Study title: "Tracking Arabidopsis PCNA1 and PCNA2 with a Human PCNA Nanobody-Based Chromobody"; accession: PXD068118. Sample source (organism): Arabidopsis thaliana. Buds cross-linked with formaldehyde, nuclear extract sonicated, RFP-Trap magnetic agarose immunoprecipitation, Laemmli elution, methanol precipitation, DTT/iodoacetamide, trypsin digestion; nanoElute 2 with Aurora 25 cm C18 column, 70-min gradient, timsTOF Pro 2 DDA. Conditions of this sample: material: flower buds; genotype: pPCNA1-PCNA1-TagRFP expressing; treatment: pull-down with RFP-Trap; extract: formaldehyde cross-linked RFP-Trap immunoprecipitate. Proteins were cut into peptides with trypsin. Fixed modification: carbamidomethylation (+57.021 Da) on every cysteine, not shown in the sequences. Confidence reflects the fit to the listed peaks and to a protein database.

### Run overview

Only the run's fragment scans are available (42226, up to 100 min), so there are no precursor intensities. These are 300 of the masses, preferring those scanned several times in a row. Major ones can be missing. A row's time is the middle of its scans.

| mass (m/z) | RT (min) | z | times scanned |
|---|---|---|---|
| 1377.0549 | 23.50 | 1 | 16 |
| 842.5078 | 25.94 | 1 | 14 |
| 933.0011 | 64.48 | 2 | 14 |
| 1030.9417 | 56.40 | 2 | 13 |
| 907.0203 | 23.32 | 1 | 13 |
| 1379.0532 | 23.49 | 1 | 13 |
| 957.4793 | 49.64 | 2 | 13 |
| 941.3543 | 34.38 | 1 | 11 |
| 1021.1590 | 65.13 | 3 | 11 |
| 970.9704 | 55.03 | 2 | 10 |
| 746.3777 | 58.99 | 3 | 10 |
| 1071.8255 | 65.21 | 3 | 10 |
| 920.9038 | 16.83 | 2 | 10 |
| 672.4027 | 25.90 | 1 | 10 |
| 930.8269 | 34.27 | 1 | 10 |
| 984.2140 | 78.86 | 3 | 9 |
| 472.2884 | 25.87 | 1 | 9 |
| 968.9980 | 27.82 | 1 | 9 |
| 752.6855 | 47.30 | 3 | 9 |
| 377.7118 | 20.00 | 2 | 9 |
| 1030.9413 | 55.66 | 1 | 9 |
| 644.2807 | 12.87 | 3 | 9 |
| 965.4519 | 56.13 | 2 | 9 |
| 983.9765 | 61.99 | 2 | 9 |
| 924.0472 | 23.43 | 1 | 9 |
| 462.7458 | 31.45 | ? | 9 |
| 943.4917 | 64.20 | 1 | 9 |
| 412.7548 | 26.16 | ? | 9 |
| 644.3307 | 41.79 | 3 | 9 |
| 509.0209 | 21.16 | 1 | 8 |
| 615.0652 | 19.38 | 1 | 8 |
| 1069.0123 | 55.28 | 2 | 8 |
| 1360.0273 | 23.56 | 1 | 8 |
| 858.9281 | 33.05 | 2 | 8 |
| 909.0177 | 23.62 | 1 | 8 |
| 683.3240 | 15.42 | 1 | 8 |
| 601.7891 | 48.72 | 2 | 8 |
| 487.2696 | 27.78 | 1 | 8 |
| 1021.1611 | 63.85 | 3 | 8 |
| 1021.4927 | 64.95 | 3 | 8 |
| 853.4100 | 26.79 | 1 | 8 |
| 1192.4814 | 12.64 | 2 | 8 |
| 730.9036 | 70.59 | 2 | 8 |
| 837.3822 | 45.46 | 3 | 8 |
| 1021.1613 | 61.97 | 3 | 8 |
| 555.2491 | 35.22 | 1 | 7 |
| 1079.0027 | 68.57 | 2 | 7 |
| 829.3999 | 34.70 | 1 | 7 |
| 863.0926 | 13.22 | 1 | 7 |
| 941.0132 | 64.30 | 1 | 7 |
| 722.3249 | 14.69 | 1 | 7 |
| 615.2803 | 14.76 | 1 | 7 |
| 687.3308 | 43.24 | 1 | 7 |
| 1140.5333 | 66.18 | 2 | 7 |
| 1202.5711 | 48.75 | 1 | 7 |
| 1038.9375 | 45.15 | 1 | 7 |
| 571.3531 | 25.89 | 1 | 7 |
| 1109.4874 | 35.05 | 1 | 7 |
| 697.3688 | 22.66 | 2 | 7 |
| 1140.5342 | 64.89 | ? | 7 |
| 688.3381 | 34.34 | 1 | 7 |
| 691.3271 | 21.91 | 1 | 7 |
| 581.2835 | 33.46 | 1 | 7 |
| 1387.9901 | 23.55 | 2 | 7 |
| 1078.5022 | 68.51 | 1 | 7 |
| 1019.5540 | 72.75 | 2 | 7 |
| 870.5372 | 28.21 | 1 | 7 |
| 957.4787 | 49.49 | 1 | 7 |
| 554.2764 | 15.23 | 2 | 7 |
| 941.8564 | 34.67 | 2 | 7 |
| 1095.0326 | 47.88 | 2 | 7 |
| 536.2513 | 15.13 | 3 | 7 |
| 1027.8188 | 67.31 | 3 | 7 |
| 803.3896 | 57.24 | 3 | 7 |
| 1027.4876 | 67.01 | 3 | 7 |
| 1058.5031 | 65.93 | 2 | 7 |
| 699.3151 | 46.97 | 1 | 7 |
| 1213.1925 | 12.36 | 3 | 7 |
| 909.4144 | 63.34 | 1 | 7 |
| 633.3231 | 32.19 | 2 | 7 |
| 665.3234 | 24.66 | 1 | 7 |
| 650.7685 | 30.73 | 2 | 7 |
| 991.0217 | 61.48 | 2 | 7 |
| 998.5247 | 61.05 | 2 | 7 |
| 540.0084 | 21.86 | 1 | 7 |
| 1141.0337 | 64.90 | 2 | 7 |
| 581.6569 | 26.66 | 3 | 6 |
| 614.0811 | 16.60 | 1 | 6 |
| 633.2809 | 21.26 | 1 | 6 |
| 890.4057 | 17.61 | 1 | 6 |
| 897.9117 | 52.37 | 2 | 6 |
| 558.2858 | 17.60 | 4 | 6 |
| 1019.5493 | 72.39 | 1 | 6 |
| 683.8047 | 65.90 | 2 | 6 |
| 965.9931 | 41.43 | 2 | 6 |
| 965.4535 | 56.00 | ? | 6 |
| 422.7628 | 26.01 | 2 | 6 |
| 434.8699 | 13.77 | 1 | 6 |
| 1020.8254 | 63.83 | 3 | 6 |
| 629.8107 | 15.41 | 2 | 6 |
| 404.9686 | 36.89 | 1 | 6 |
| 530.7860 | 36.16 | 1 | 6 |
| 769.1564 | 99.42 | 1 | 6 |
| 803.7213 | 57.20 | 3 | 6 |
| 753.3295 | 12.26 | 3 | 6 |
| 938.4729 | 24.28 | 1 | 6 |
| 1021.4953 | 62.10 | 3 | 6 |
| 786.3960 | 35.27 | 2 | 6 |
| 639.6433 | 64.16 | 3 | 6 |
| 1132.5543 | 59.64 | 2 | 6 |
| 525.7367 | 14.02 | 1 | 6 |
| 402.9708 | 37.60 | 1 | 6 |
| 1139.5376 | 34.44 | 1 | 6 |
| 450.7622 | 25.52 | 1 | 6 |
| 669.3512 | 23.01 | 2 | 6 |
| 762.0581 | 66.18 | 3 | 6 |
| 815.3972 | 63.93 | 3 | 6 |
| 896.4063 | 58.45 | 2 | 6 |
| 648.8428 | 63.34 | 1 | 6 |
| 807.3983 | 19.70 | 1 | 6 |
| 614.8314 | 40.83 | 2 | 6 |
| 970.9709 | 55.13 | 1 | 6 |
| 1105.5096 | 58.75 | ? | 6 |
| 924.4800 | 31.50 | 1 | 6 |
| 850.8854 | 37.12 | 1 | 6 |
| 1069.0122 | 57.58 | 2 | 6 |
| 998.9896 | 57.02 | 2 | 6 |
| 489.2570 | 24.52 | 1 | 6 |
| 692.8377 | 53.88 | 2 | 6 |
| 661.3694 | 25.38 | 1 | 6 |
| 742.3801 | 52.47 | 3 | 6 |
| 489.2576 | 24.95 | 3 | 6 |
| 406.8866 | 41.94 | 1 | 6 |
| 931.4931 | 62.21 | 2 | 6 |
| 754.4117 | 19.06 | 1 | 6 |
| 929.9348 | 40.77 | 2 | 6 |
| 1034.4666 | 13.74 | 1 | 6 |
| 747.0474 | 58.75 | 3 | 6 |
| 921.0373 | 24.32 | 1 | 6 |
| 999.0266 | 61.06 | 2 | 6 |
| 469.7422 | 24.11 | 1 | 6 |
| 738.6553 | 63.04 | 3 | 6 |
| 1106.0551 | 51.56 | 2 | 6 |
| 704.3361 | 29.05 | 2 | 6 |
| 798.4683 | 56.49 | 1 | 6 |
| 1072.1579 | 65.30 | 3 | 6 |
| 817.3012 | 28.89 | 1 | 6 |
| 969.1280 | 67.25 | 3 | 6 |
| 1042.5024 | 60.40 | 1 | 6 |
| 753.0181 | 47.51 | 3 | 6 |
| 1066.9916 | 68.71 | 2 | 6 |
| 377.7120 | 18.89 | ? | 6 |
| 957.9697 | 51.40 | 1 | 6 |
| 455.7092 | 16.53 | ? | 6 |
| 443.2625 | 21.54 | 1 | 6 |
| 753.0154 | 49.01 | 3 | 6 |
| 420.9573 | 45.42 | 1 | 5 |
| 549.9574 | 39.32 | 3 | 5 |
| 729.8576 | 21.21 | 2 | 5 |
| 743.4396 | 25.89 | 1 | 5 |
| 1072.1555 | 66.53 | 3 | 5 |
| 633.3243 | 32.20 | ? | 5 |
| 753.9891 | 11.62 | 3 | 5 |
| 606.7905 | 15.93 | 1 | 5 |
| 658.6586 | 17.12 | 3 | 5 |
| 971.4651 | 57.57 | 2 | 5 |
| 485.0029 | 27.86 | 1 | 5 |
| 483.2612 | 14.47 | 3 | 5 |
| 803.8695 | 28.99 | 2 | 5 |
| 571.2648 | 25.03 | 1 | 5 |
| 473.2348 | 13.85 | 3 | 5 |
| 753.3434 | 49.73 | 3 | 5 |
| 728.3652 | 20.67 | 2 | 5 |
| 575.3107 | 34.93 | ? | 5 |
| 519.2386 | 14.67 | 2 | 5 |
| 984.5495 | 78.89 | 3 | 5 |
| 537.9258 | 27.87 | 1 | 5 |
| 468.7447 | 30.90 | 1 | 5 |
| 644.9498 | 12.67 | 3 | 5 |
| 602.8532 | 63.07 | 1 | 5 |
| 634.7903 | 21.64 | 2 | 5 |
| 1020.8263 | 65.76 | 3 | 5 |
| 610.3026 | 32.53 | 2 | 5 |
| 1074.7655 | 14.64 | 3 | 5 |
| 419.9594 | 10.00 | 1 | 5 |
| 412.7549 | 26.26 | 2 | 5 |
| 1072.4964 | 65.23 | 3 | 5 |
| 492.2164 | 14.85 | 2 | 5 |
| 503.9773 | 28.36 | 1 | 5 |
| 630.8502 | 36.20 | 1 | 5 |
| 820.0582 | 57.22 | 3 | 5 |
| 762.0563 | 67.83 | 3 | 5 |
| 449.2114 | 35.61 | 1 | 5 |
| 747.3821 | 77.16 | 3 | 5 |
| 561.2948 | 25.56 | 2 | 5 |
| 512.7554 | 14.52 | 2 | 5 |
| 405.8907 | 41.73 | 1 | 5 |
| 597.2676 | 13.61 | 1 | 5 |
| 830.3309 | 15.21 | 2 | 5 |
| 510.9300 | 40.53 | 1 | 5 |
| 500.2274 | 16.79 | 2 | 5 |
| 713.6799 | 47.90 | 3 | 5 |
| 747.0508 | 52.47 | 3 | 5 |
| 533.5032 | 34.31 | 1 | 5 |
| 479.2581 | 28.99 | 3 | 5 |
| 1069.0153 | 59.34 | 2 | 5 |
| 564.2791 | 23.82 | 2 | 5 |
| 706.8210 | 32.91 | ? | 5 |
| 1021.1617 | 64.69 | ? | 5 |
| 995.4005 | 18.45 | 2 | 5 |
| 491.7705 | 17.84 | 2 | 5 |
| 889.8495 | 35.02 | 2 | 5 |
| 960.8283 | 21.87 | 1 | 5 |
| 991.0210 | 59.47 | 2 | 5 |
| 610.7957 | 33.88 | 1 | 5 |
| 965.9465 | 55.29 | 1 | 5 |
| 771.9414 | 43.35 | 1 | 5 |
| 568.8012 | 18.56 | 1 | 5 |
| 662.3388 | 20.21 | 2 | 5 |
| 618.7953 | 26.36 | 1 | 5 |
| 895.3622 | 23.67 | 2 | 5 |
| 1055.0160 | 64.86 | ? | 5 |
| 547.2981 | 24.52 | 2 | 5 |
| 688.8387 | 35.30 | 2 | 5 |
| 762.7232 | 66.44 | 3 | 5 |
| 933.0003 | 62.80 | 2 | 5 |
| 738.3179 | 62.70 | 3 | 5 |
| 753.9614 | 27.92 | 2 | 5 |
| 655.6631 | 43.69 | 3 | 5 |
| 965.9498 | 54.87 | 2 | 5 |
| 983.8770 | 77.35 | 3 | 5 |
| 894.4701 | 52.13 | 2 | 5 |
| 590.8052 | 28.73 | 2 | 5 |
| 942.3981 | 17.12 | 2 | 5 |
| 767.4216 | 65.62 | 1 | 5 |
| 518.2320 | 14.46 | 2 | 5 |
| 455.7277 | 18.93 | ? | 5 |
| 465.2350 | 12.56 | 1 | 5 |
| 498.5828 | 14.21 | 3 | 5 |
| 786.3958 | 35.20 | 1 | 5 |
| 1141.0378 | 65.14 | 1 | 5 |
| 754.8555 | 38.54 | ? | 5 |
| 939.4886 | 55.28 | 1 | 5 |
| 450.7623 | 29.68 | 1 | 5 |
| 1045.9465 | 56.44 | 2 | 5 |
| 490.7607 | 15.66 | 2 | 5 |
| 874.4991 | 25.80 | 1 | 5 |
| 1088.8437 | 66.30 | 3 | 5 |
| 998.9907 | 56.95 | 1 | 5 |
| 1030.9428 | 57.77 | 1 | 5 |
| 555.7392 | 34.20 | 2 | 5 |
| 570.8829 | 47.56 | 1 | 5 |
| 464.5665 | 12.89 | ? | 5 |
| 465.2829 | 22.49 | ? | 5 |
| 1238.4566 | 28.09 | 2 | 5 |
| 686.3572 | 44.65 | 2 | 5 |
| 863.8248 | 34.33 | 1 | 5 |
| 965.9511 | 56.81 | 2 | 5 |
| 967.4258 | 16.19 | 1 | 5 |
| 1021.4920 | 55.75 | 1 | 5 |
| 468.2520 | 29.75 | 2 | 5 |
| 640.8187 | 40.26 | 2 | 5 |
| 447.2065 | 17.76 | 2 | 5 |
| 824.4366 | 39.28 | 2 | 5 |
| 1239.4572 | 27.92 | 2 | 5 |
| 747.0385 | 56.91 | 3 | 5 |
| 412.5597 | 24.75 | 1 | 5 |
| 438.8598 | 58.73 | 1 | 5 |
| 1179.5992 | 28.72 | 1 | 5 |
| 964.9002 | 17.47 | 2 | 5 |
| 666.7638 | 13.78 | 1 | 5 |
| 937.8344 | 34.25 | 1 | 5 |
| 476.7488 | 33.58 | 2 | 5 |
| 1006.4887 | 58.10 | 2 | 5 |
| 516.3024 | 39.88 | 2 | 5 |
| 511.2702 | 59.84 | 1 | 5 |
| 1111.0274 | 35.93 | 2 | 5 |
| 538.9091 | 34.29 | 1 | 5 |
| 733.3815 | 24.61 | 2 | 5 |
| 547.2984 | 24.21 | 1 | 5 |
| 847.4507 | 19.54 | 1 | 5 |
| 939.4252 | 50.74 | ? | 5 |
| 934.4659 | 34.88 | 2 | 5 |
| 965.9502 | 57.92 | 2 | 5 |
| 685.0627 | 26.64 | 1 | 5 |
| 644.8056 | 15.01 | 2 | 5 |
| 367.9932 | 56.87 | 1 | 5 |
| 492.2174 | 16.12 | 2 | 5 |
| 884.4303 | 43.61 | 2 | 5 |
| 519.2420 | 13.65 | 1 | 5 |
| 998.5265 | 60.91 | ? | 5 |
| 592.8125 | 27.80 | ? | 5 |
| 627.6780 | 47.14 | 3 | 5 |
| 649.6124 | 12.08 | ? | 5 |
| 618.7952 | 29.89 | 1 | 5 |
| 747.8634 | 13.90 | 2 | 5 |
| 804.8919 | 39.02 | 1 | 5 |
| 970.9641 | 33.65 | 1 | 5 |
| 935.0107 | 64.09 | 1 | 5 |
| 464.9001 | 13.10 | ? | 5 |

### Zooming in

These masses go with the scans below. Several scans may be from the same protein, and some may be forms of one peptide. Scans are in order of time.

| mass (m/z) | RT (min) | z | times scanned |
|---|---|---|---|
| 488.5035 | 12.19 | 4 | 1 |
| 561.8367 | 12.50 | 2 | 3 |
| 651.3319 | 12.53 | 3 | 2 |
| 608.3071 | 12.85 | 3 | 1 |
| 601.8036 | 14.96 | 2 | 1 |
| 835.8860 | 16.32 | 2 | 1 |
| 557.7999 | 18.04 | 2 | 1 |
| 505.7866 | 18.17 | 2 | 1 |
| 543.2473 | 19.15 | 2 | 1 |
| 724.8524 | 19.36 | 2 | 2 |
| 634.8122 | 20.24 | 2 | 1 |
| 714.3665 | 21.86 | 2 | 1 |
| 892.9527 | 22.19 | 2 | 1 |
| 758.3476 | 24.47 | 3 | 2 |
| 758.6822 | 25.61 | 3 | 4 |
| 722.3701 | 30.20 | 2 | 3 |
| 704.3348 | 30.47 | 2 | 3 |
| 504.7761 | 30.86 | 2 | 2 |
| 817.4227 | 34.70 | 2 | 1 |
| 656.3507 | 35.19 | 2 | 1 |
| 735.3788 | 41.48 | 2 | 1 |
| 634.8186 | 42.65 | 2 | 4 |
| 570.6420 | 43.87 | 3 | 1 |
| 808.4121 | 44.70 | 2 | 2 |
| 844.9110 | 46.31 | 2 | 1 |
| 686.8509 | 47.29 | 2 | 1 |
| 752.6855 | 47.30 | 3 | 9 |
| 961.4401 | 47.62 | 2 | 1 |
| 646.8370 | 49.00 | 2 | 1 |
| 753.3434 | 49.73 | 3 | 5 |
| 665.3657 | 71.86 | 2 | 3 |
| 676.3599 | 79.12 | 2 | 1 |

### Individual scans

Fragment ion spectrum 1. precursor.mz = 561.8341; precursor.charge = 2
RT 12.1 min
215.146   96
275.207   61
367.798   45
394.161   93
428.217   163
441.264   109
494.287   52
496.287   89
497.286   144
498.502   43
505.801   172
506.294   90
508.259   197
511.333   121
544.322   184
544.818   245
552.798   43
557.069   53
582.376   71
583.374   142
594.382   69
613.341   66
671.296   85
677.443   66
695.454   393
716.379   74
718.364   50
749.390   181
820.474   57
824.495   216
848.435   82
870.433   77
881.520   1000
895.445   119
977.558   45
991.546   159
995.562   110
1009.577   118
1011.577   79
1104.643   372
Identified fragments:
275.207,y2
428.217,b4
441.264,y8^2
496.287,y9-H2O^2
511.333,y4
582.376,y5
695.454,y6
749.390,b7
824.495,y7
881.520,y8
1009.577,y9
Interpretation: LQGEIAHVKK
How sure: very high

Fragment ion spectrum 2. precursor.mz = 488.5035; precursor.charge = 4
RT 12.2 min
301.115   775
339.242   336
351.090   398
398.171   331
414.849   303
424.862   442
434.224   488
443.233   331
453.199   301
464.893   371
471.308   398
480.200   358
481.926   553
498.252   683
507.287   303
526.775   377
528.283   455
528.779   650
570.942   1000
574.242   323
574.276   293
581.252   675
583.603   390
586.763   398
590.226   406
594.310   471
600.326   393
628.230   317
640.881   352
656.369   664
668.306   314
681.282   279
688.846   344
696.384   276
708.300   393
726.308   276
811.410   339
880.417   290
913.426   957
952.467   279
Identified fragments:
339.242,b3
434.224,y8-H2O^2
443.233,y8^2
471.308,y4
507.287,b5-NH3
528.283,y10^2
696.384,y6-H2O
811.410,y7-NH3
880.417,b17-NH3^2
Interpretation: KLPANDQEAVGNNEPAKR
How sure: low

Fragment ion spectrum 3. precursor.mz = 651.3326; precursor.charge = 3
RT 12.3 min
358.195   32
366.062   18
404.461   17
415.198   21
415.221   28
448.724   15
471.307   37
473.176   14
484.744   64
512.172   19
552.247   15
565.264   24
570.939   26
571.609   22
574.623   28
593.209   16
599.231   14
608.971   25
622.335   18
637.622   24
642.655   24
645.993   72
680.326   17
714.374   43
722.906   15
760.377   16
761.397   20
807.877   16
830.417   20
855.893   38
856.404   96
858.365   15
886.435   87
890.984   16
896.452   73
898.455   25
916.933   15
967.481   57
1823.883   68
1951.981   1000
Identified fragments:
448.724,b8^2
471.307,y4
484.744,y9-NH3^2
570.939,y16^3
855.893,y16^2
886.435,y8
896.452,b8
967.481,b9
1823.883,y17
1951.981,precursor
Interpretation: KLPANDQEAVGN(deam)NEPAKR
How sure: moderate
Other possibilities: KLPANDQEAVGNN(deam)EPAKR - very low

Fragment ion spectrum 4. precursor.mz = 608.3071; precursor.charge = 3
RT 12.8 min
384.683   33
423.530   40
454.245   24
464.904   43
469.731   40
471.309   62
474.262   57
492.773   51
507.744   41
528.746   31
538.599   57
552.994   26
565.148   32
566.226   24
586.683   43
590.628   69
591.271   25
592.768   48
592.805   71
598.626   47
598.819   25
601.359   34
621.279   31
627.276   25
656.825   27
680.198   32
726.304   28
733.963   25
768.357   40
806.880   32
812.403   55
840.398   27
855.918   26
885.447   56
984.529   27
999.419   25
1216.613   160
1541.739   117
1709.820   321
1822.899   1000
Identified fragments:
471.309,y4
492.773,y9^2
592.805,y11^2
656.825,y12^2
768.357,b7
806.880,y15^2
885.447,y8
984.529,y9
1541.739,y14
1709.820,y16
1822.899,precursor
Interpretation: LPANDQEAVGNNEPAKR
How sure: very high

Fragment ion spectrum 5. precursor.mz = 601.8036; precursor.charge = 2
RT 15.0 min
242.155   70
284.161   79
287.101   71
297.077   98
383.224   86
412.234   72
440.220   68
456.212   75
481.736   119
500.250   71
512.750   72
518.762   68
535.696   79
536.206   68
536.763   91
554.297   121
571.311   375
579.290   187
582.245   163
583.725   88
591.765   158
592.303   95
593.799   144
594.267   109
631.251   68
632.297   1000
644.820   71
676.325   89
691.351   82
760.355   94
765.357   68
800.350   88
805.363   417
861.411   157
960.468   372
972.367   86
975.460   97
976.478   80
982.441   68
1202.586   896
Identified fragments:
571.311,b5
632.297,y6
760.355,y7
861.411,y8
960.468,y9
Interpretation: IEVTQPN(deam)GSTR
How sure: low

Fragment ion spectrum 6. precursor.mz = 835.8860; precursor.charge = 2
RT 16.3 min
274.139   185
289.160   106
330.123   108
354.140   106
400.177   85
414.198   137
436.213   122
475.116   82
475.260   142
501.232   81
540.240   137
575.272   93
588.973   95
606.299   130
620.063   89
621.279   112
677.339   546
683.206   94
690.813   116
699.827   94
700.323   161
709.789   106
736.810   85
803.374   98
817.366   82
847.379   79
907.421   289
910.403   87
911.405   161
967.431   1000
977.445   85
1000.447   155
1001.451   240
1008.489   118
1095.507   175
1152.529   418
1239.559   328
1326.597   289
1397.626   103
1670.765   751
Identified fragments:
274.139,b3
289.160,y2
414.198,b5-H2O
475.260,y4
501.232,b6-H2O
606.299,y5
677.339,y6
690.813,y14-NH3^2
847.379,b10-H2O
907.421,y8
1095.507,y10
1152.529,y11
1239.559,y12
1326.597,y13
1397.626,y14
1670.765,precursor
Interpretation: SSVASSGSTTEAMSVNR
How sure: very high

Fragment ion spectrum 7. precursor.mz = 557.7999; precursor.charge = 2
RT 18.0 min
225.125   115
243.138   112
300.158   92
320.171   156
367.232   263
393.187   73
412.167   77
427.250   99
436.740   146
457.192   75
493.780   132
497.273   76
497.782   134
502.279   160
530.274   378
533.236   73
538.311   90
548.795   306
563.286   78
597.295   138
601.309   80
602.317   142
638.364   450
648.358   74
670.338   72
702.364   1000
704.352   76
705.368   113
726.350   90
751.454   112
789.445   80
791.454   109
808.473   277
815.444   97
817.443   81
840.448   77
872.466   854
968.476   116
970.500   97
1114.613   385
Identified fragments:
225.125,b2-H2O
243.138,b2
300.158,b3
436.740,y8^2
530.274,y4
548.795,precursor-H2O^2
601.309,y5
638.364,y6-CH4SO
702.364,y6
808.473,y8-CH4SO
815.444,y7
872.466,y8
968.476,b9
Interpretation: ELGITAM(ox)HVK
How sure: very high

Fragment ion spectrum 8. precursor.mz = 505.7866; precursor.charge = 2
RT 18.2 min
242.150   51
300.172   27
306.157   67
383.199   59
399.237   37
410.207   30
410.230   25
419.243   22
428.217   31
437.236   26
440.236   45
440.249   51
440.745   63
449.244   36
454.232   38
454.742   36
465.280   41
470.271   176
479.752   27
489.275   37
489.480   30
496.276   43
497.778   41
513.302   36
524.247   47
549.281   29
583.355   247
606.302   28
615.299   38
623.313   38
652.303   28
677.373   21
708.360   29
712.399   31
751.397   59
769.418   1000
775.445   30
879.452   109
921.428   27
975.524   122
Against scan 1, this peptide measures about 112.10 Da lighter. Recurring here: scan 1's b4. Moved by the same mass: scan 1's y4 to 399.237 (y3 here), y5 to 470.271 (y4 here), y6 to 583.355 (y5 here), y7 to 712.399 (y6 here), y8 to 769.418 (y7 here).
Identified fragments:
242.150,b2
383.199,b7^2
399.237,y3
410.207,b4-H2O
428.217,b4
440.236,y8-H2O^2
449.244,y8^2
470.271,y4
583.355,y5
712.399,y6
769.418,y7
Interpretation: LQGEIAH(ox)VK
How sure: high

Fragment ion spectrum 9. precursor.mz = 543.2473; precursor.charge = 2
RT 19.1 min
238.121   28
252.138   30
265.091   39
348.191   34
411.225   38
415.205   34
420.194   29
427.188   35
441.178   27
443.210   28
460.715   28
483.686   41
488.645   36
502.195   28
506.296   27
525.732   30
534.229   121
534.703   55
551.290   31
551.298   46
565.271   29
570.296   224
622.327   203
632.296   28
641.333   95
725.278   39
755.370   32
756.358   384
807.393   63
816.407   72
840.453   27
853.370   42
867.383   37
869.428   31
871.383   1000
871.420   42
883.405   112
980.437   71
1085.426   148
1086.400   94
Identified fragments:
427.188,y7-H2O^2
506.296,y4-CH4SO
534.229,precursor-H2O^2
570.296,y4
641.333,y5
756.358,y6
807.393,y7-CH4SO
853.370,y7-H2O
871.383,y7
Interpretation: DVDN(deam)AYM(ox)IK
How sure: very high

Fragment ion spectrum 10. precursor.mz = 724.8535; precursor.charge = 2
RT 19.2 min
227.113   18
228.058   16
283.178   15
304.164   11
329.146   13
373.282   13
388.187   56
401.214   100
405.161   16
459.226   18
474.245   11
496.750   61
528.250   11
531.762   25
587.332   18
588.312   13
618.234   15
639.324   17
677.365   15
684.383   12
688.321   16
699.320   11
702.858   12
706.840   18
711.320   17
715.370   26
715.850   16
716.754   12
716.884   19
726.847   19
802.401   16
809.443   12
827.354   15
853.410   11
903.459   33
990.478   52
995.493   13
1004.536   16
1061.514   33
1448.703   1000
Identified fragments:
283.178,internal GKP
304.164,y2
388.187,b3
401.214,y3
405.161,internal STSE
459.226,b4
528.250,b5-H2O
715.370,y6
715.850,precursor-H2O^2
802.401,y7
903.459,y8
990.478,y9
1061.514,y10
1448.703,precursor
Interpretation: (pyro)-QYLASTSEGKPER
How sure: very high

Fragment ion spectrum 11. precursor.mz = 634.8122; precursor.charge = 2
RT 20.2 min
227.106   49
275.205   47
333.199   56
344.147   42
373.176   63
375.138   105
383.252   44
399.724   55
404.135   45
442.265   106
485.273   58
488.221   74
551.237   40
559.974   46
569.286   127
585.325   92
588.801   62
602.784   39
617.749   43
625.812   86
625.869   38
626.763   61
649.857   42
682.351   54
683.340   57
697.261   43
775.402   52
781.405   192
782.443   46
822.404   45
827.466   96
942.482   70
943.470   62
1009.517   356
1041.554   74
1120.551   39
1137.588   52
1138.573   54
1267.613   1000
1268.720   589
Identified fragments:
275.205,y2
344.147,internal VED
375.138,b3
488.221,b4
569.286,y9^2
625.812,precursor-H2O^2
682.351,y5
781.405,y6
1009.517,y8
1120.551,y9-NH3
1137.588,y9
Interpretation: MQDLVEDYKK
How sure: very high

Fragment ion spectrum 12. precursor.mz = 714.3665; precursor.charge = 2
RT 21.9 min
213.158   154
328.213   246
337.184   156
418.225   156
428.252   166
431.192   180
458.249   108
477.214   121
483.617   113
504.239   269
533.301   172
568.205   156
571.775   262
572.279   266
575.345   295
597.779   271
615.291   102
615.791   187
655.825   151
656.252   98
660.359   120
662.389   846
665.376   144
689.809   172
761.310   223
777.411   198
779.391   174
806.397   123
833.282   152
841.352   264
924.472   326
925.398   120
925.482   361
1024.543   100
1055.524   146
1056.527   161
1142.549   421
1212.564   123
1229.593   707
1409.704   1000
Identified fragments:
504.239,b5
571.775,y10^2
572.279,y10^2 M+1
575.345,y5
615.291,y11^2
655.825,y12-H2O^2
662.389,y6
777.411,y7
924.472,y8
925.482,y8 M+1
1055.524,y9
1056.527,y9 M+1
1142.549,y10
1212.564,y11-NH3
1229.593,y11
Interpretation: VVSSMFN(deam)SVSNKK
How sure: very high

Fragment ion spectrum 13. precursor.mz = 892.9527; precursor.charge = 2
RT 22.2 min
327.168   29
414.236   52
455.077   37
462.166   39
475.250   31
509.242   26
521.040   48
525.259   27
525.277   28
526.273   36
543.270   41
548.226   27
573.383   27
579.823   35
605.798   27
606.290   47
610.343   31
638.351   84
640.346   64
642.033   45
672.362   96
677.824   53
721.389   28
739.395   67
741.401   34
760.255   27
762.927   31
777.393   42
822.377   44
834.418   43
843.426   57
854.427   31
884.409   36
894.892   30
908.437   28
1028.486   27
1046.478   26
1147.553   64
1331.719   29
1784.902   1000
Identified fragments:
414.236,internal AQIT
525.259,b5
638.351,b6
672.362,y6
721.389,b7-H2O
739.395,b7
834.418,y16-H2O^2
843.426,y16^2
854.427,b8
1028.486,y10-H2O
1147.553,y11
1784.902,precursor
Interpretation: VPEAQITN(deam)SATPTTTPR
How sure: high

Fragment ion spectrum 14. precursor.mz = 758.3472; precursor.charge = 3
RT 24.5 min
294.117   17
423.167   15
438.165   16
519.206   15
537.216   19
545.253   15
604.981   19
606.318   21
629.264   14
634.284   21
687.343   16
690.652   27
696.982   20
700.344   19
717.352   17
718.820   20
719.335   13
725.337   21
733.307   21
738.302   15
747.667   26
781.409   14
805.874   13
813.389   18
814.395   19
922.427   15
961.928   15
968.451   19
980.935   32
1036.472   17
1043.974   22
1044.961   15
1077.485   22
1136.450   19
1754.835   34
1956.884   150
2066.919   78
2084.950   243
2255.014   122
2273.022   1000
Identified fragments:
519.206,b5
781.409,y6
813.389,y13^2
1077.485,y18-H2O^2
1136.450,b10
1754.835,y14
1956.884,y16
2066.919,y17-H2O
2084.950,y17
2273.022,precursor
Interpretation: TSQN(deam)SELNNM(ox)QDLVEDYKK
How sure: low
Other possibilities: TSQ(deam)NSELNNM(ox)QDLVEDYKK - very low

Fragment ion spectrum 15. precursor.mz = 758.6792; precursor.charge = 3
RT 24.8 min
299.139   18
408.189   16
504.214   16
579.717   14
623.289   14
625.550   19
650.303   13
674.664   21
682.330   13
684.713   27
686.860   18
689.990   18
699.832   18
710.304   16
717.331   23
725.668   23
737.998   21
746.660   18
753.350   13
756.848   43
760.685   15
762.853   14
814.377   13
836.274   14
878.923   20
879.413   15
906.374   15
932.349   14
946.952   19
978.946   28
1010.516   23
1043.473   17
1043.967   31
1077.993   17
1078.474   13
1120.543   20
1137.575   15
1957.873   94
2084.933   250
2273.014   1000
Identified fragments:
299.139,b3-H2O
504.214,internal M(ox)QDL
682.330,y5
699.832,y11^2
756.848,y12^2
978.946,y16^2
1077.993,y18-NH3^2
1120.543,y9-NH3
1137.575,y9
2084.933,y17
2273.014,precursor
Interpretation: TSQN(deam)SELNNM(ox)QDLVEDYKK with an M+1 precursor
How sure: moderate

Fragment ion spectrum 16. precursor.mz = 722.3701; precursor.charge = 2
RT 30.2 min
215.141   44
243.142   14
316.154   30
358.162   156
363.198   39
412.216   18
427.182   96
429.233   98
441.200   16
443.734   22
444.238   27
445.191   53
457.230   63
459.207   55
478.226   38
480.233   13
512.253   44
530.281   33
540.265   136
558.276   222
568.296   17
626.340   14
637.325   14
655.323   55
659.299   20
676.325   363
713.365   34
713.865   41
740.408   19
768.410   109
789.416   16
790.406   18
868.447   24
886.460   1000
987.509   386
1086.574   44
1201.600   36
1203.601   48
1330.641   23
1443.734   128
Identified fragments:
215.141,a2
358.162,b3
363.198,y3
429.233,a4
443.734,y8^2
445.191,internal EDVT
457.230,b4
478.226,y4
530.281,a5
540.265,b5-H2O
558.276,b5
637.325,b6-H2O
655.323,b6
659.299,y6-NH3
676.325,y6
713.365,precursor-H2O^2
713.865,precursor-NH3^2
768.410,b7
789.416,y7
868.447,y8-H2O
886.460,y8
987.509,y9
1086.574,y10
1201.600,y11
1330.641,y12
1443.734,precursor
Interpretation: IEDVTPIPTDSTR
How sure: very high

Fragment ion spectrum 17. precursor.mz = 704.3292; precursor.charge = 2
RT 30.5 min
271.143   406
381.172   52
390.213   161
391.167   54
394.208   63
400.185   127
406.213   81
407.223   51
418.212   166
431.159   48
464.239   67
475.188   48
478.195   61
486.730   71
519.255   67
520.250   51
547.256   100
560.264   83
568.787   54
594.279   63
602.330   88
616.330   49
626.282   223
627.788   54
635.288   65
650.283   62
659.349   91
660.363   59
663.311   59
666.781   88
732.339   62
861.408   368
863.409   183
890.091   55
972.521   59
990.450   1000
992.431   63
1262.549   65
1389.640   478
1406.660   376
Identified fragments:
418.212,b4
486.730,b9-H2O^2
519.255,a5
547.256,b5
861.408,b8
990.450,b9
Interpretation: SSSRETGRENER
How sure: high

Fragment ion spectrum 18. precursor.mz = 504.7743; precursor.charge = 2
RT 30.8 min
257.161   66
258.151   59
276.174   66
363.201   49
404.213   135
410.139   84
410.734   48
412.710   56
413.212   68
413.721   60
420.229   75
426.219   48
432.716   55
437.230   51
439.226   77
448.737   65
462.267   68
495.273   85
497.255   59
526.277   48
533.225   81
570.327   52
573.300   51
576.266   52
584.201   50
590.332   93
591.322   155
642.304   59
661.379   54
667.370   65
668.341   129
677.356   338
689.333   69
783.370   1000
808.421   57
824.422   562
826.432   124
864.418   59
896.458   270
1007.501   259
Identified fragments:
363.201,y3
412.710,y7^2
462.267,y4
573.300,y5-NH3
590.332,y5
677.356,y6
824.422,y7
Interpretation: ALFSQVTSR
How sure: high

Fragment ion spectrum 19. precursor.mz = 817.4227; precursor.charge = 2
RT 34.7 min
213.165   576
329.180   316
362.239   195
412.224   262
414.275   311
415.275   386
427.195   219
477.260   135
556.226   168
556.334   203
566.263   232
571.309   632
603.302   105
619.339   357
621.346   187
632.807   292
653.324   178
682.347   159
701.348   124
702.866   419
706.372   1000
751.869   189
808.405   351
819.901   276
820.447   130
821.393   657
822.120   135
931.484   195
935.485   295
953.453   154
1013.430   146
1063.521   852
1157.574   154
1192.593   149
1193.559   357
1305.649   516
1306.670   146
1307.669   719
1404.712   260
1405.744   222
Identified fragments:
329.180,b3
362.239,y3
477.260,y4
571.309,b5
619.339,y6
653.324,y12^2
682.347,b6-H2O
702.866,y13^2
706.372,y7
808.405,precursor-H2O^2
821.393,y8
1063.521,y10
1157.574,b11
1192.593,y11
1305.649,y12
1404.712,y13
Interpretation: TQVLEELDSAADSKK
How sure: very high

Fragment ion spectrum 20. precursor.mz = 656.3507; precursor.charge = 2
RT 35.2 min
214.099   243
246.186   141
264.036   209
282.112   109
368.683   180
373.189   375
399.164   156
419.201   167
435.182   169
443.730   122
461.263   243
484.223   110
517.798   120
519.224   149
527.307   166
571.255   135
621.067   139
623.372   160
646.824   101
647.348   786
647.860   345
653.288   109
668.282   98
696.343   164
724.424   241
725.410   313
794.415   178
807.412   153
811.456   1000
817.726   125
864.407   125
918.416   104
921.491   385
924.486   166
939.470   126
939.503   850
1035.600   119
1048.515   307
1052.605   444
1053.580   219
Identified fragments:
246.186,y2
373.189,b3
461.263,y8-H2O^2
484.223,b4-NH3
517.798,y9-H2O^2
571.255,b5-NH3
623.372,y5
647.348,precursor-H2O^2
724.424,y6
794.415,y7-NH3
811.456,y7
921.491,y8-H2O
939.503,y8
1048.515,b9-H2O
1052.605,y9
Interpretation: QMLQSTTYIVK
How sure: very high

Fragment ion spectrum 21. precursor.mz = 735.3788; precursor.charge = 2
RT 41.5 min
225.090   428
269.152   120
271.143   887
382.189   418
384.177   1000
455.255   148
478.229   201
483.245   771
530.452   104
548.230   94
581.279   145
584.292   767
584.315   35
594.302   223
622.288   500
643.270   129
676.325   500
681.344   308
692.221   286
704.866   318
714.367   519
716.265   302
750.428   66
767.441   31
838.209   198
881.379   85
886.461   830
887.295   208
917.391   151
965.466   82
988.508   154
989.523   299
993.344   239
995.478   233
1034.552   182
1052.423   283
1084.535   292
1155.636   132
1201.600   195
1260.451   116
Compared with scan 16, the neutral mass is about 26.02 Da heavier. The peaks in common include scan 16's y4, y6, y8 and y11. Shifted by that mass: that scan's b3 to 384.177, b4 to 483.245, b5 to 584.292, b6 to 681.344.
Identified fragments:
269.152,b2
384.177,b3
478.229,y4
483.245,b4
584.292,b5
676.325,y6
681.344,b6
886.461,y8
1201.600,y11
Interpretation: (+26)-IEDVTPIPTDSTR
How sure: high

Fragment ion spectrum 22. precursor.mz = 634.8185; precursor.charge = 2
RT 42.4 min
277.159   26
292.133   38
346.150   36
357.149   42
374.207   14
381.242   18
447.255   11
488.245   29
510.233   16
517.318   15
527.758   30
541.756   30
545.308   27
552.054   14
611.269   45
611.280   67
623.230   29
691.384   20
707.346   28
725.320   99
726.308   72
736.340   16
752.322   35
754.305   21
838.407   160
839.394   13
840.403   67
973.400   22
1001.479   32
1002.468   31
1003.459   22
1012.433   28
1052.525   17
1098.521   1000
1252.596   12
Identified fragments:
374.207,internal IPY
510.233,y4
611.280,y5
725.320,y6
838.407,y7
1001.479,y8
1098.521,y9
Interpretation: GIPYLNTYDGR
How sure: very high

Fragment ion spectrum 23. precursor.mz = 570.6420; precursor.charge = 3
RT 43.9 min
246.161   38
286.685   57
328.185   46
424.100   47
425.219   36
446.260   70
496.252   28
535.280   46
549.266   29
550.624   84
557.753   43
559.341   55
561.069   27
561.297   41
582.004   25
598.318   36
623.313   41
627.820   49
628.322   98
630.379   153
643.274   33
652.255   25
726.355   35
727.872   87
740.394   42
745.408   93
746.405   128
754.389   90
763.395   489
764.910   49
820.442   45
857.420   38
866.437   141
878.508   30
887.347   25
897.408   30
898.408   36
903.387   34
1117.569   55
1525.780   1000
Identified fragments:
446.260,y4
559.341,y5
627.820,y12^2
630.379,y6
727.872,y14^2
745.408,y7
754.389,y15-H2O^2
763.395,y15^2
866.437,b9
1117.569,y11
1525.780,y15
Interpretation: ALASLHSADVDAIGLEK
How sure: very high

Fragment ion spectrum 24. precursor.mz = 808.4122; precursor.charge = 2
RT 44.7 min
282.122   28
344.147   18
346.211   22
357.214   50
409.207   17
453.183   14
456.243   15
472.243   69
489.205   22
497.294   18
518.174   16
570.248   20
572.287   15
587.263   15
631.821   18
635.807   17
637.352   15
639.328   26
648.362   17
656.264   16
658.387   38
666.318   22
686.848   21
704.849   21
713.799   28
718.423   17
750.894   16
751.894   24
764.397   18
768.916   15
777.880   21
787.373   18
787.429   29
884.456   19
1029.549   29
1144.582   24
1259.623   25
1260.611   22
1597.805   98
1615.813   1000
Identified fragments:
346.211,y3
357.214,b3
472.243,b4
570.248,b5-NH3
587.263,b5
635.807,b11^2
658.387,y6
686.848,y12^2
750.894,y13^2
787.429,y7
1029.549,y9
1144.582,y10
1259.623,y11
1615.813,precursor
Interpretation: N(deam)KLN(deam)DLEEALQQAK
How sure: very high

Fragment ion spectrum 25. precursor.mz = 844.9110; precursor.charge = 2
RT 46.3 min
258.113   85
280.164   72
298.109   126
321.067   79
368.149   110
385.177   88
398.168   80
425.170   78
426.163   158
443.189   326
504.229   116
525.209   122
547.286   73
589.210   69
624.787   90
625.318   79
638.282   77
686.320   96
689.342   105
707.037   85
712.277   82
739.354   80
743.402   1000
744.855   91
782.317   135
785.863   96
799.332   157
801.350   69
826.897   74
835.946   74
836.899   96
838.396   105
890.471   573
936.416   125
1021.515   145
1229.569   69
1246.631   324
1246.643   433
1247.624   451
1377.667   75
Identified fragments:
425.170,b4-H2O
426.163,b4-NH3
443.189,b4
504.229,internal PQMF
547.286,y5
743.402,y7
782.317,b7-NH3
799.332,b7
890.471,y8
1021.515,y9
1246.631,y11
1247.624,y11 M+1
Interpretation: ANQEPQMFPVTVGDR
How sure: high

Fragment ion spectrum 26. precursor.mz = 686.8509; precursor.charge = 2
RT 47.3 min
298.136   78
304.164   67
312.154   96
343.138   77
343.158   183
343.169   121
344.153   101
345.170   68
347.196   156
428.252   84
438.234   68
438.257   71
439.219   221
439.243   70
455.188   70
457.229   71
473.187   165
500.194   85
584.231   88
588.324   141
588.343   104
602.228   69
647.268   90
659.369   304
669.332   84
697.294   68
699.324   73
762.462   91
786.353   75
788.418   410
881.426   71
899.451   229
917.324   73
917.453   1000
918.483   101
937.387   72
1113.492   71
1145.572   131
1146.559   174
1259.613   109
Identified fragments:
343.158,b3
347.196,y3
438.234,b4-H2O
439.219,b4-NH3
588.343,y5
659.369,y6
697.294,b6-NH3
788.418,y7
881.426,b8-NH3
899.451,y8-H2O
917.453,y8
1145.572,y10
1259.613,y11
Interpretation: LNDLEEALQQ(deam)AK
How sure: moderate
Other possibilities: LNDLEEALQ(deam)QAK - very low

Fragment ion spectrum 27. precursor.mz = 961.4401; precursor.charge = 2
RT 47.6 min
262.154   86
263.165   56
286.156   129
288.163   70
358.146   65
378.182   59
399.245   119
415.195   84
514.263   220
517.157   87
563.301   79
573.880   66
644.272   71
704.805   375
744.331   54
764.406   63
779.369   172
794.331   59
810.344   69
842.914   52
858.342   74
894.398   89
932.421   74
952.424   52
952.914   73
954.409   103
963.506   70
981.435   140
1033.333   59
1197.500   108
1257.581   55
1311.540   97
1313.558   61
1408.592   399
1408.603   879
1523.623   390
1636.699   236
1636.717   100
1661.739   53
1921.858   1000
Identified fragments:
262.154,y2
286.156,b2
399.245,b3
415.195,internal WLD
514.263,b4
704.805,y13^2
779.369,y7
810.344,y15-NH3^2
894.398,y8
952.424,precursor-H2O^2
952.914,precursor-NH3^2
981.435,y9
1197.500,y11
1311.540,y12
1408.603,y13
1523.623,y14
1636.717,y15
1921.858,precursor
Interpretation: VWLDPNESSDISMAN(deam)SR
How sure: high

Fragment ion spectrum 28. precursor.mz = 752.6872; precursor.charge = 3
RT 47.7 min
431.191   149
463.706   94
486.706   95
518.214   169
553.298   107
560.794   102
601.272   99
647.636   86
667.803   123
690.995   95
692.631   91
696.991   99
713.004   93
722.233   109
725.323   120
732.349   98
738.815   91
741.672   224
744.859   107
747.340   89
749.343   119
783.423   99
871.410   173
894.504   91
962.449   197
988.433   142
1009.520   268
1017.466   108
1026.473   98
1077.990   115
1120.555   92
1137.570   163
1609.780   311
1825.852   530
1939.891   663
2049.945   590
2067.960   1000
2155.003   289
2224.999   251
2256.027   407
Identified fragments:
431.191,b4
518.214,b5
553.298,y4
894.504,y7
988.433,b9
1009.520,y8
1077.990,y18^2
1120.555,y9-NH3
1137.570,y9
1609.780,y13
1825.852,y15
1939.891,y16
2049.945,y17-H2O
2067.960,y17
2155.003,y18
2256.027,precursor
Interpretation: TSQNSELNNMQDLVEDYKK
How sure: very high

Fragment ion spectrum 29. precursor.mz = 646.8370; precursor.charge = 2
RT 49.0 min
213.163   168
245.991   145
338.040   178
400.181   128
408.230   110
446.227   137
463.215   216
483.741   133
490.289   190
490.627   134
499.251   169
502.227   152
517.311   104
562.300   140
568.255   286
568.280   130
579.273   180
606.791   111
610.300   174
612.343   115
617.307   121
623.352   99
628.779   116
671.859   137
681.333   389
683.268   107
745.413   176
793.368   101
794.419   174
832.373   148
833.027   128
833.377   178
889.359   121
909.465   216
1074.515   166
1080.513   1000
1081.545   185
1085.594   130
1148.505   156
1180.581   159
Identified fragments:
213.163,b2
400.181,internal IGND
446.227,y7-H2O^2
499.251,b5
612.343,b6
681.333,y5
794.419,y6
909.465,y7
1080.513,y9
Interpretation: VIGNDLN(deam)MIFR
How sure: low

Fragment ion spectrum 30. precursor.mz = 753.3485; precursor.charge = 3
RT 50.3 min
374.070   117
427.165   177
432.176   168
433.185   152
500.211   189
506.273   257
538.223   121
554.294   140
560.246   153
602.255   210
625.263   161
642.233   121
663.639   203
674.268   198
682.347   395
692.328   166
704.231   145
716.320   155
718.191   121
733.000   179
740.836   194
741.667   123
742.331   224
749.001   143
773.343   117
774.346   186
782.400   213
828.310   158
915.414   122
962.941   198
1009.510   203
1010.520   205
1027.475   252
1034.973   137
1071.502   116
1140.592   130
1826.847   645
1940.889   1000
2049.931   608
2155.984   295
Identified fragments: none
Interpretation: no confident match

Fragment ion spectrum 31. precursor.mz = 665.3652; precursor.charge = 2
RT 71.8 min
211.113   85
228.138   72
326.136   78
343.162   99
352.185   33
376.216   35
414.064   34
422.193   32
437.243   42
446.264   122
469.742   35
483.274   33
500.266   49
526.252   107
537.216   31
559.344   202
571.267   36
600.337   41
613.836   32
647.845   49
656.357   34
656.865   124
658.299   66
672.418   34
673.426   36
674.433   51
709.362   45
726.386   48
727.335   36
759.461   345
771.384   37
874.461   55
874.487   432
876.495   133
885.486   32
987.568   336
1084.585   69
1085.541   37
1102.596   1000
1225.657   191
Identified fragments:
228.138,b2
326.136,b3-NH3
343.162,b3
446.264,y4
559.344,y5
571.267,b5
656.357,precursor-H2O^2
656.865,precursor-NH3^2
658.299,b6
672.418,y6
759.461,y7
771.384,b7
874.487,y8
987.568,y9
1084.585,y10-H2O
1102.596,y10
Interpretation: NLDLDSIIAEVK
How sure: very high

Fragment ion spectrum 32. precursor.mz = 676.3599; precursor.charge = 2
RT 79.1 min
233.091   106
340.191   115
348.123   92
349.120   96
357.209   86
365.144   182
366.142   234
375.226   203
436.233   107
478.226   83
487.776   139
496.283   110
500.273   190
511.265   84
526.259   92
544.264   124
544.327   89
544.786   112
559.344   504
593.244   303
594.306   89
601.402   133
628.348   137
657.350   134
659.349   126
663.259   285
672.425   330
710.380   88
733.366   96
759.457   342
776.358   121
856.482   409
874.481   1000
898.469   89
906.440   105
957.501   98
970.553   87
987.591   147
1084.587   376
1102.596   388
Compared with scan 31, this peptide measures about 21.99 Da heavier. Shared peaks include scan 31's y5, y6, y7 and y8. Moved by the same mass: that scan's b3 to 365.144, b5 to 593.244.
Identified fragments:
348.123,b3-NH3
357.209,y3-H2O
365.144,b3
375.226,y3
478.226,b4
559.344,y5
593.244,b5
663.259,b6-NH3
672.425,y6
759.457,y7
776.358,b7-NH3
856.482,y8-H2O
874.481,y8
906.440,b8
970.553,y9-NH3
987.591,y9
Interpretation: NLDLDSIIAEVK and a sodium ion in place of a proton (+21.982 Da), position not fixed by the fragments
How sure: high

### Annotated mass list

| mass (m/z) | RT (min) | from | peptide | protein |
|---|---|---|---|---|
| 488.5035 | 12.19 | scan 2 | KLPANDQEAVGNNEPAKR (uncertain) | SAP domain-containing protein (A0A178V0X9), if the peptide is right |
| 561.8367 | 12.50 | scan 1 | LQGEIAHVKK | KRT2 of Homo sapiens (or a close relative), a contaminant |
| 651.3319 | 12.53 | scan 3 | KLPANDQEAVGN(deam)NEPAKR (uncertain) | SAP domain-containing protein (A0A178V0X9), if the peptide is right |
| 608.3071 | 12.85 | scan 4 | LPANDQEAVGNNEPAKR | SAP domain-containing protein (A0A178V0X9) |
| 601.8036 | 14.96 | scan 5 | IEVTQPN(deam)GSTR (uncertain) | CYS2, if the peptide is right |
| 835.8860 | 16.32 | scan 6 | SSVASSGSTTEAMSVNR | GTPase Der (A0A178VLJ5) |
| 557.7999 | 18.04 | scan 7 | ELGITAM(ox)HVK | RPS14A (or a close relative) |
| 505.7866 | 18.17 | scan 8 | LQGEIAH(ox)VK | KRT2 of Homo sapiens (or a close relative), a contaminant |
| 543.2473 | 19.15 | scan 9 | DVDN(deam)AYM(ox)IK | KRT2 of Homo sapiens (or a close relative), a contaminant |
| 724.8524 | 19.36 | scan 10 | (pyro)-QYLASTSEGKPER | IBR3 |
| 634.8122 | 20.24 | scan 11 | MQDLVEDYKK | KRT2 of Homo sapiens (or a close relative), a contaminant |
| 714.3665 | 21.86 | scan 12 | VVSSMFN(deam)SVSNKK | UGD2 |
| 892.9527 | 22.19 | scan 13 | VPEAQITN(deam)SATPTTTPR | SAP domain-containing protein (A0A178V0X9) |
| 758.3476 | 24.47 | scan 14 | TSQN(deam)SELNNM(ox)QDLVEDYKK (only a guess) | KRT2 of Homo sapiens (or a close relative), a contaminant, if the peptide is right |
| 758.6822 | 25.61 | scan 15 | TSQN(deam)SELNNM(ox)QDLVEDYKK with an M+1 precursor (uncertain) | KRT2 of Homo sapiens (or a close relative), a contaminant, if the peptide is right |
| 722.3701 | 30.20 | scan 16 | IEDVTPIPTDSTR | RPS14A (or a close relative) |
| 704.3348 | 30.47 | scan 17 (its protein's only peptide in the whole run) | SSSRETGRENER | Serine/threonine-protein kinase PRP4 homolog (A0A178VD40) (rests on one peptide) |
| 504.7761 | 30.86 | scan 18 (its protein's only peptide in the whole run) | ALFSQVTSR | At5g02240 (rests on one peptide) |
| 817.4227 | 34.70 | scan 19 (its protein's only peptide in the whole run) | TQVLEELDSAADSKK | YTH domain-containing family protein (A0A384LL64) (rests on one peptide) |
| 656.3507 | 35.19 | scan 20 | QMLQSTTYIVK | MOJ9.20 |
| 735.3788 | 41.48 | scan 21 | (+26)-IEDVTPIPTDSTR | RPS14A (or a close relative) |
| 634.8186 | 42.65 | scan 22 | GIPYLNTYDGR | RPS4A (or a close relative) |
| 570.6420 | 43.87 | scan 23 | ALASLHSADVDAIGLEK | IBR3 |
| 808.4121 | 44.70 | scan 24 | N(deam)KLN(deam)DLEEALQQAK | KRT2 of Homo sapiens (or a close relative), a contaminant |
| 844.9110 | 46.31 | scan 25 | ANQEPQMFPVTVGDR | SAP domain-containing protein (A0A178V0X9) |
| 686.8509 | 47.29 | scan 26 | LNDLEEALQQ(deam)AK (site uncertain) | KRT2 of Homo sapiens (or a close relative), a contaminant |
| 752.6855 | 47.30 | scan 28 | TSQNSELNNMQDLVEDYKK | KRT2 of Homo sapiens (or a close relative), a contaminant |
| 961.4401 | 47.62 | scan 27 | VWLDPNESSDISMAN(deam)SR | RPL19A |
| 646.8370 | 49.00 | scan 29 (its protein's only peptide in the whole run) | VIGNDLN(deam)MIFR (uncertain) | ABCB26, if the peptide is right (rests on one peptide) |
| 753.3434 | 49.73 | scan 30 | unassigned | - |
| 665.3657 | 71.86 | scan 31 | NLDLDSIIAEVK | KRT2 of Homo sapiens (or a close relative), a contaminant |
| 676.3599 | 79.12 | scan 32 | NLDLDSIIAEVK, carrying a sodium ion in place of a proton (+21.982 Da) at an undetermined site | KRT2 of Homo sapiens (or a close relative), a contaminant |

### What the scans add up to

- Scans 1, 8, 9, 11, 24, 26, 28, 31 and 32: 8 peptides of Keratin, type II cytoskeletal 2 epidermal (KRT2, P35908, Homo sapiens), a common contaminant. These scans cover residues 248-266, 288-296, 342-353, 406-415 and 440-453 of its 639 residues. Scans 14 and 15 may belong here too.
- Scans 4, 13 and 25: 3 peptides of SAP domain-containing protein (AXX17_At4g45060, A0A178V0X9). These scans cover residues 69-83, 381-397 and 407-423 of its 635 residues. Scans 2 and 3 may belong here too.
- Scans 7, 16 and 21: 2 peptides of Small ribosomal subunit protein uS11z (RPS14A, Q9SIH0). These scans cover residues 86-95 and 128-140 of its 150 residues. Each could also come from a close relative.
- Scans 10 and 23: 2 peptides of Probable acyl-CoA dehydrogenase IBR3 (IBR3, Q8RWZ3). These scans cover residues 154-170 and 188-200 of its 824 residues.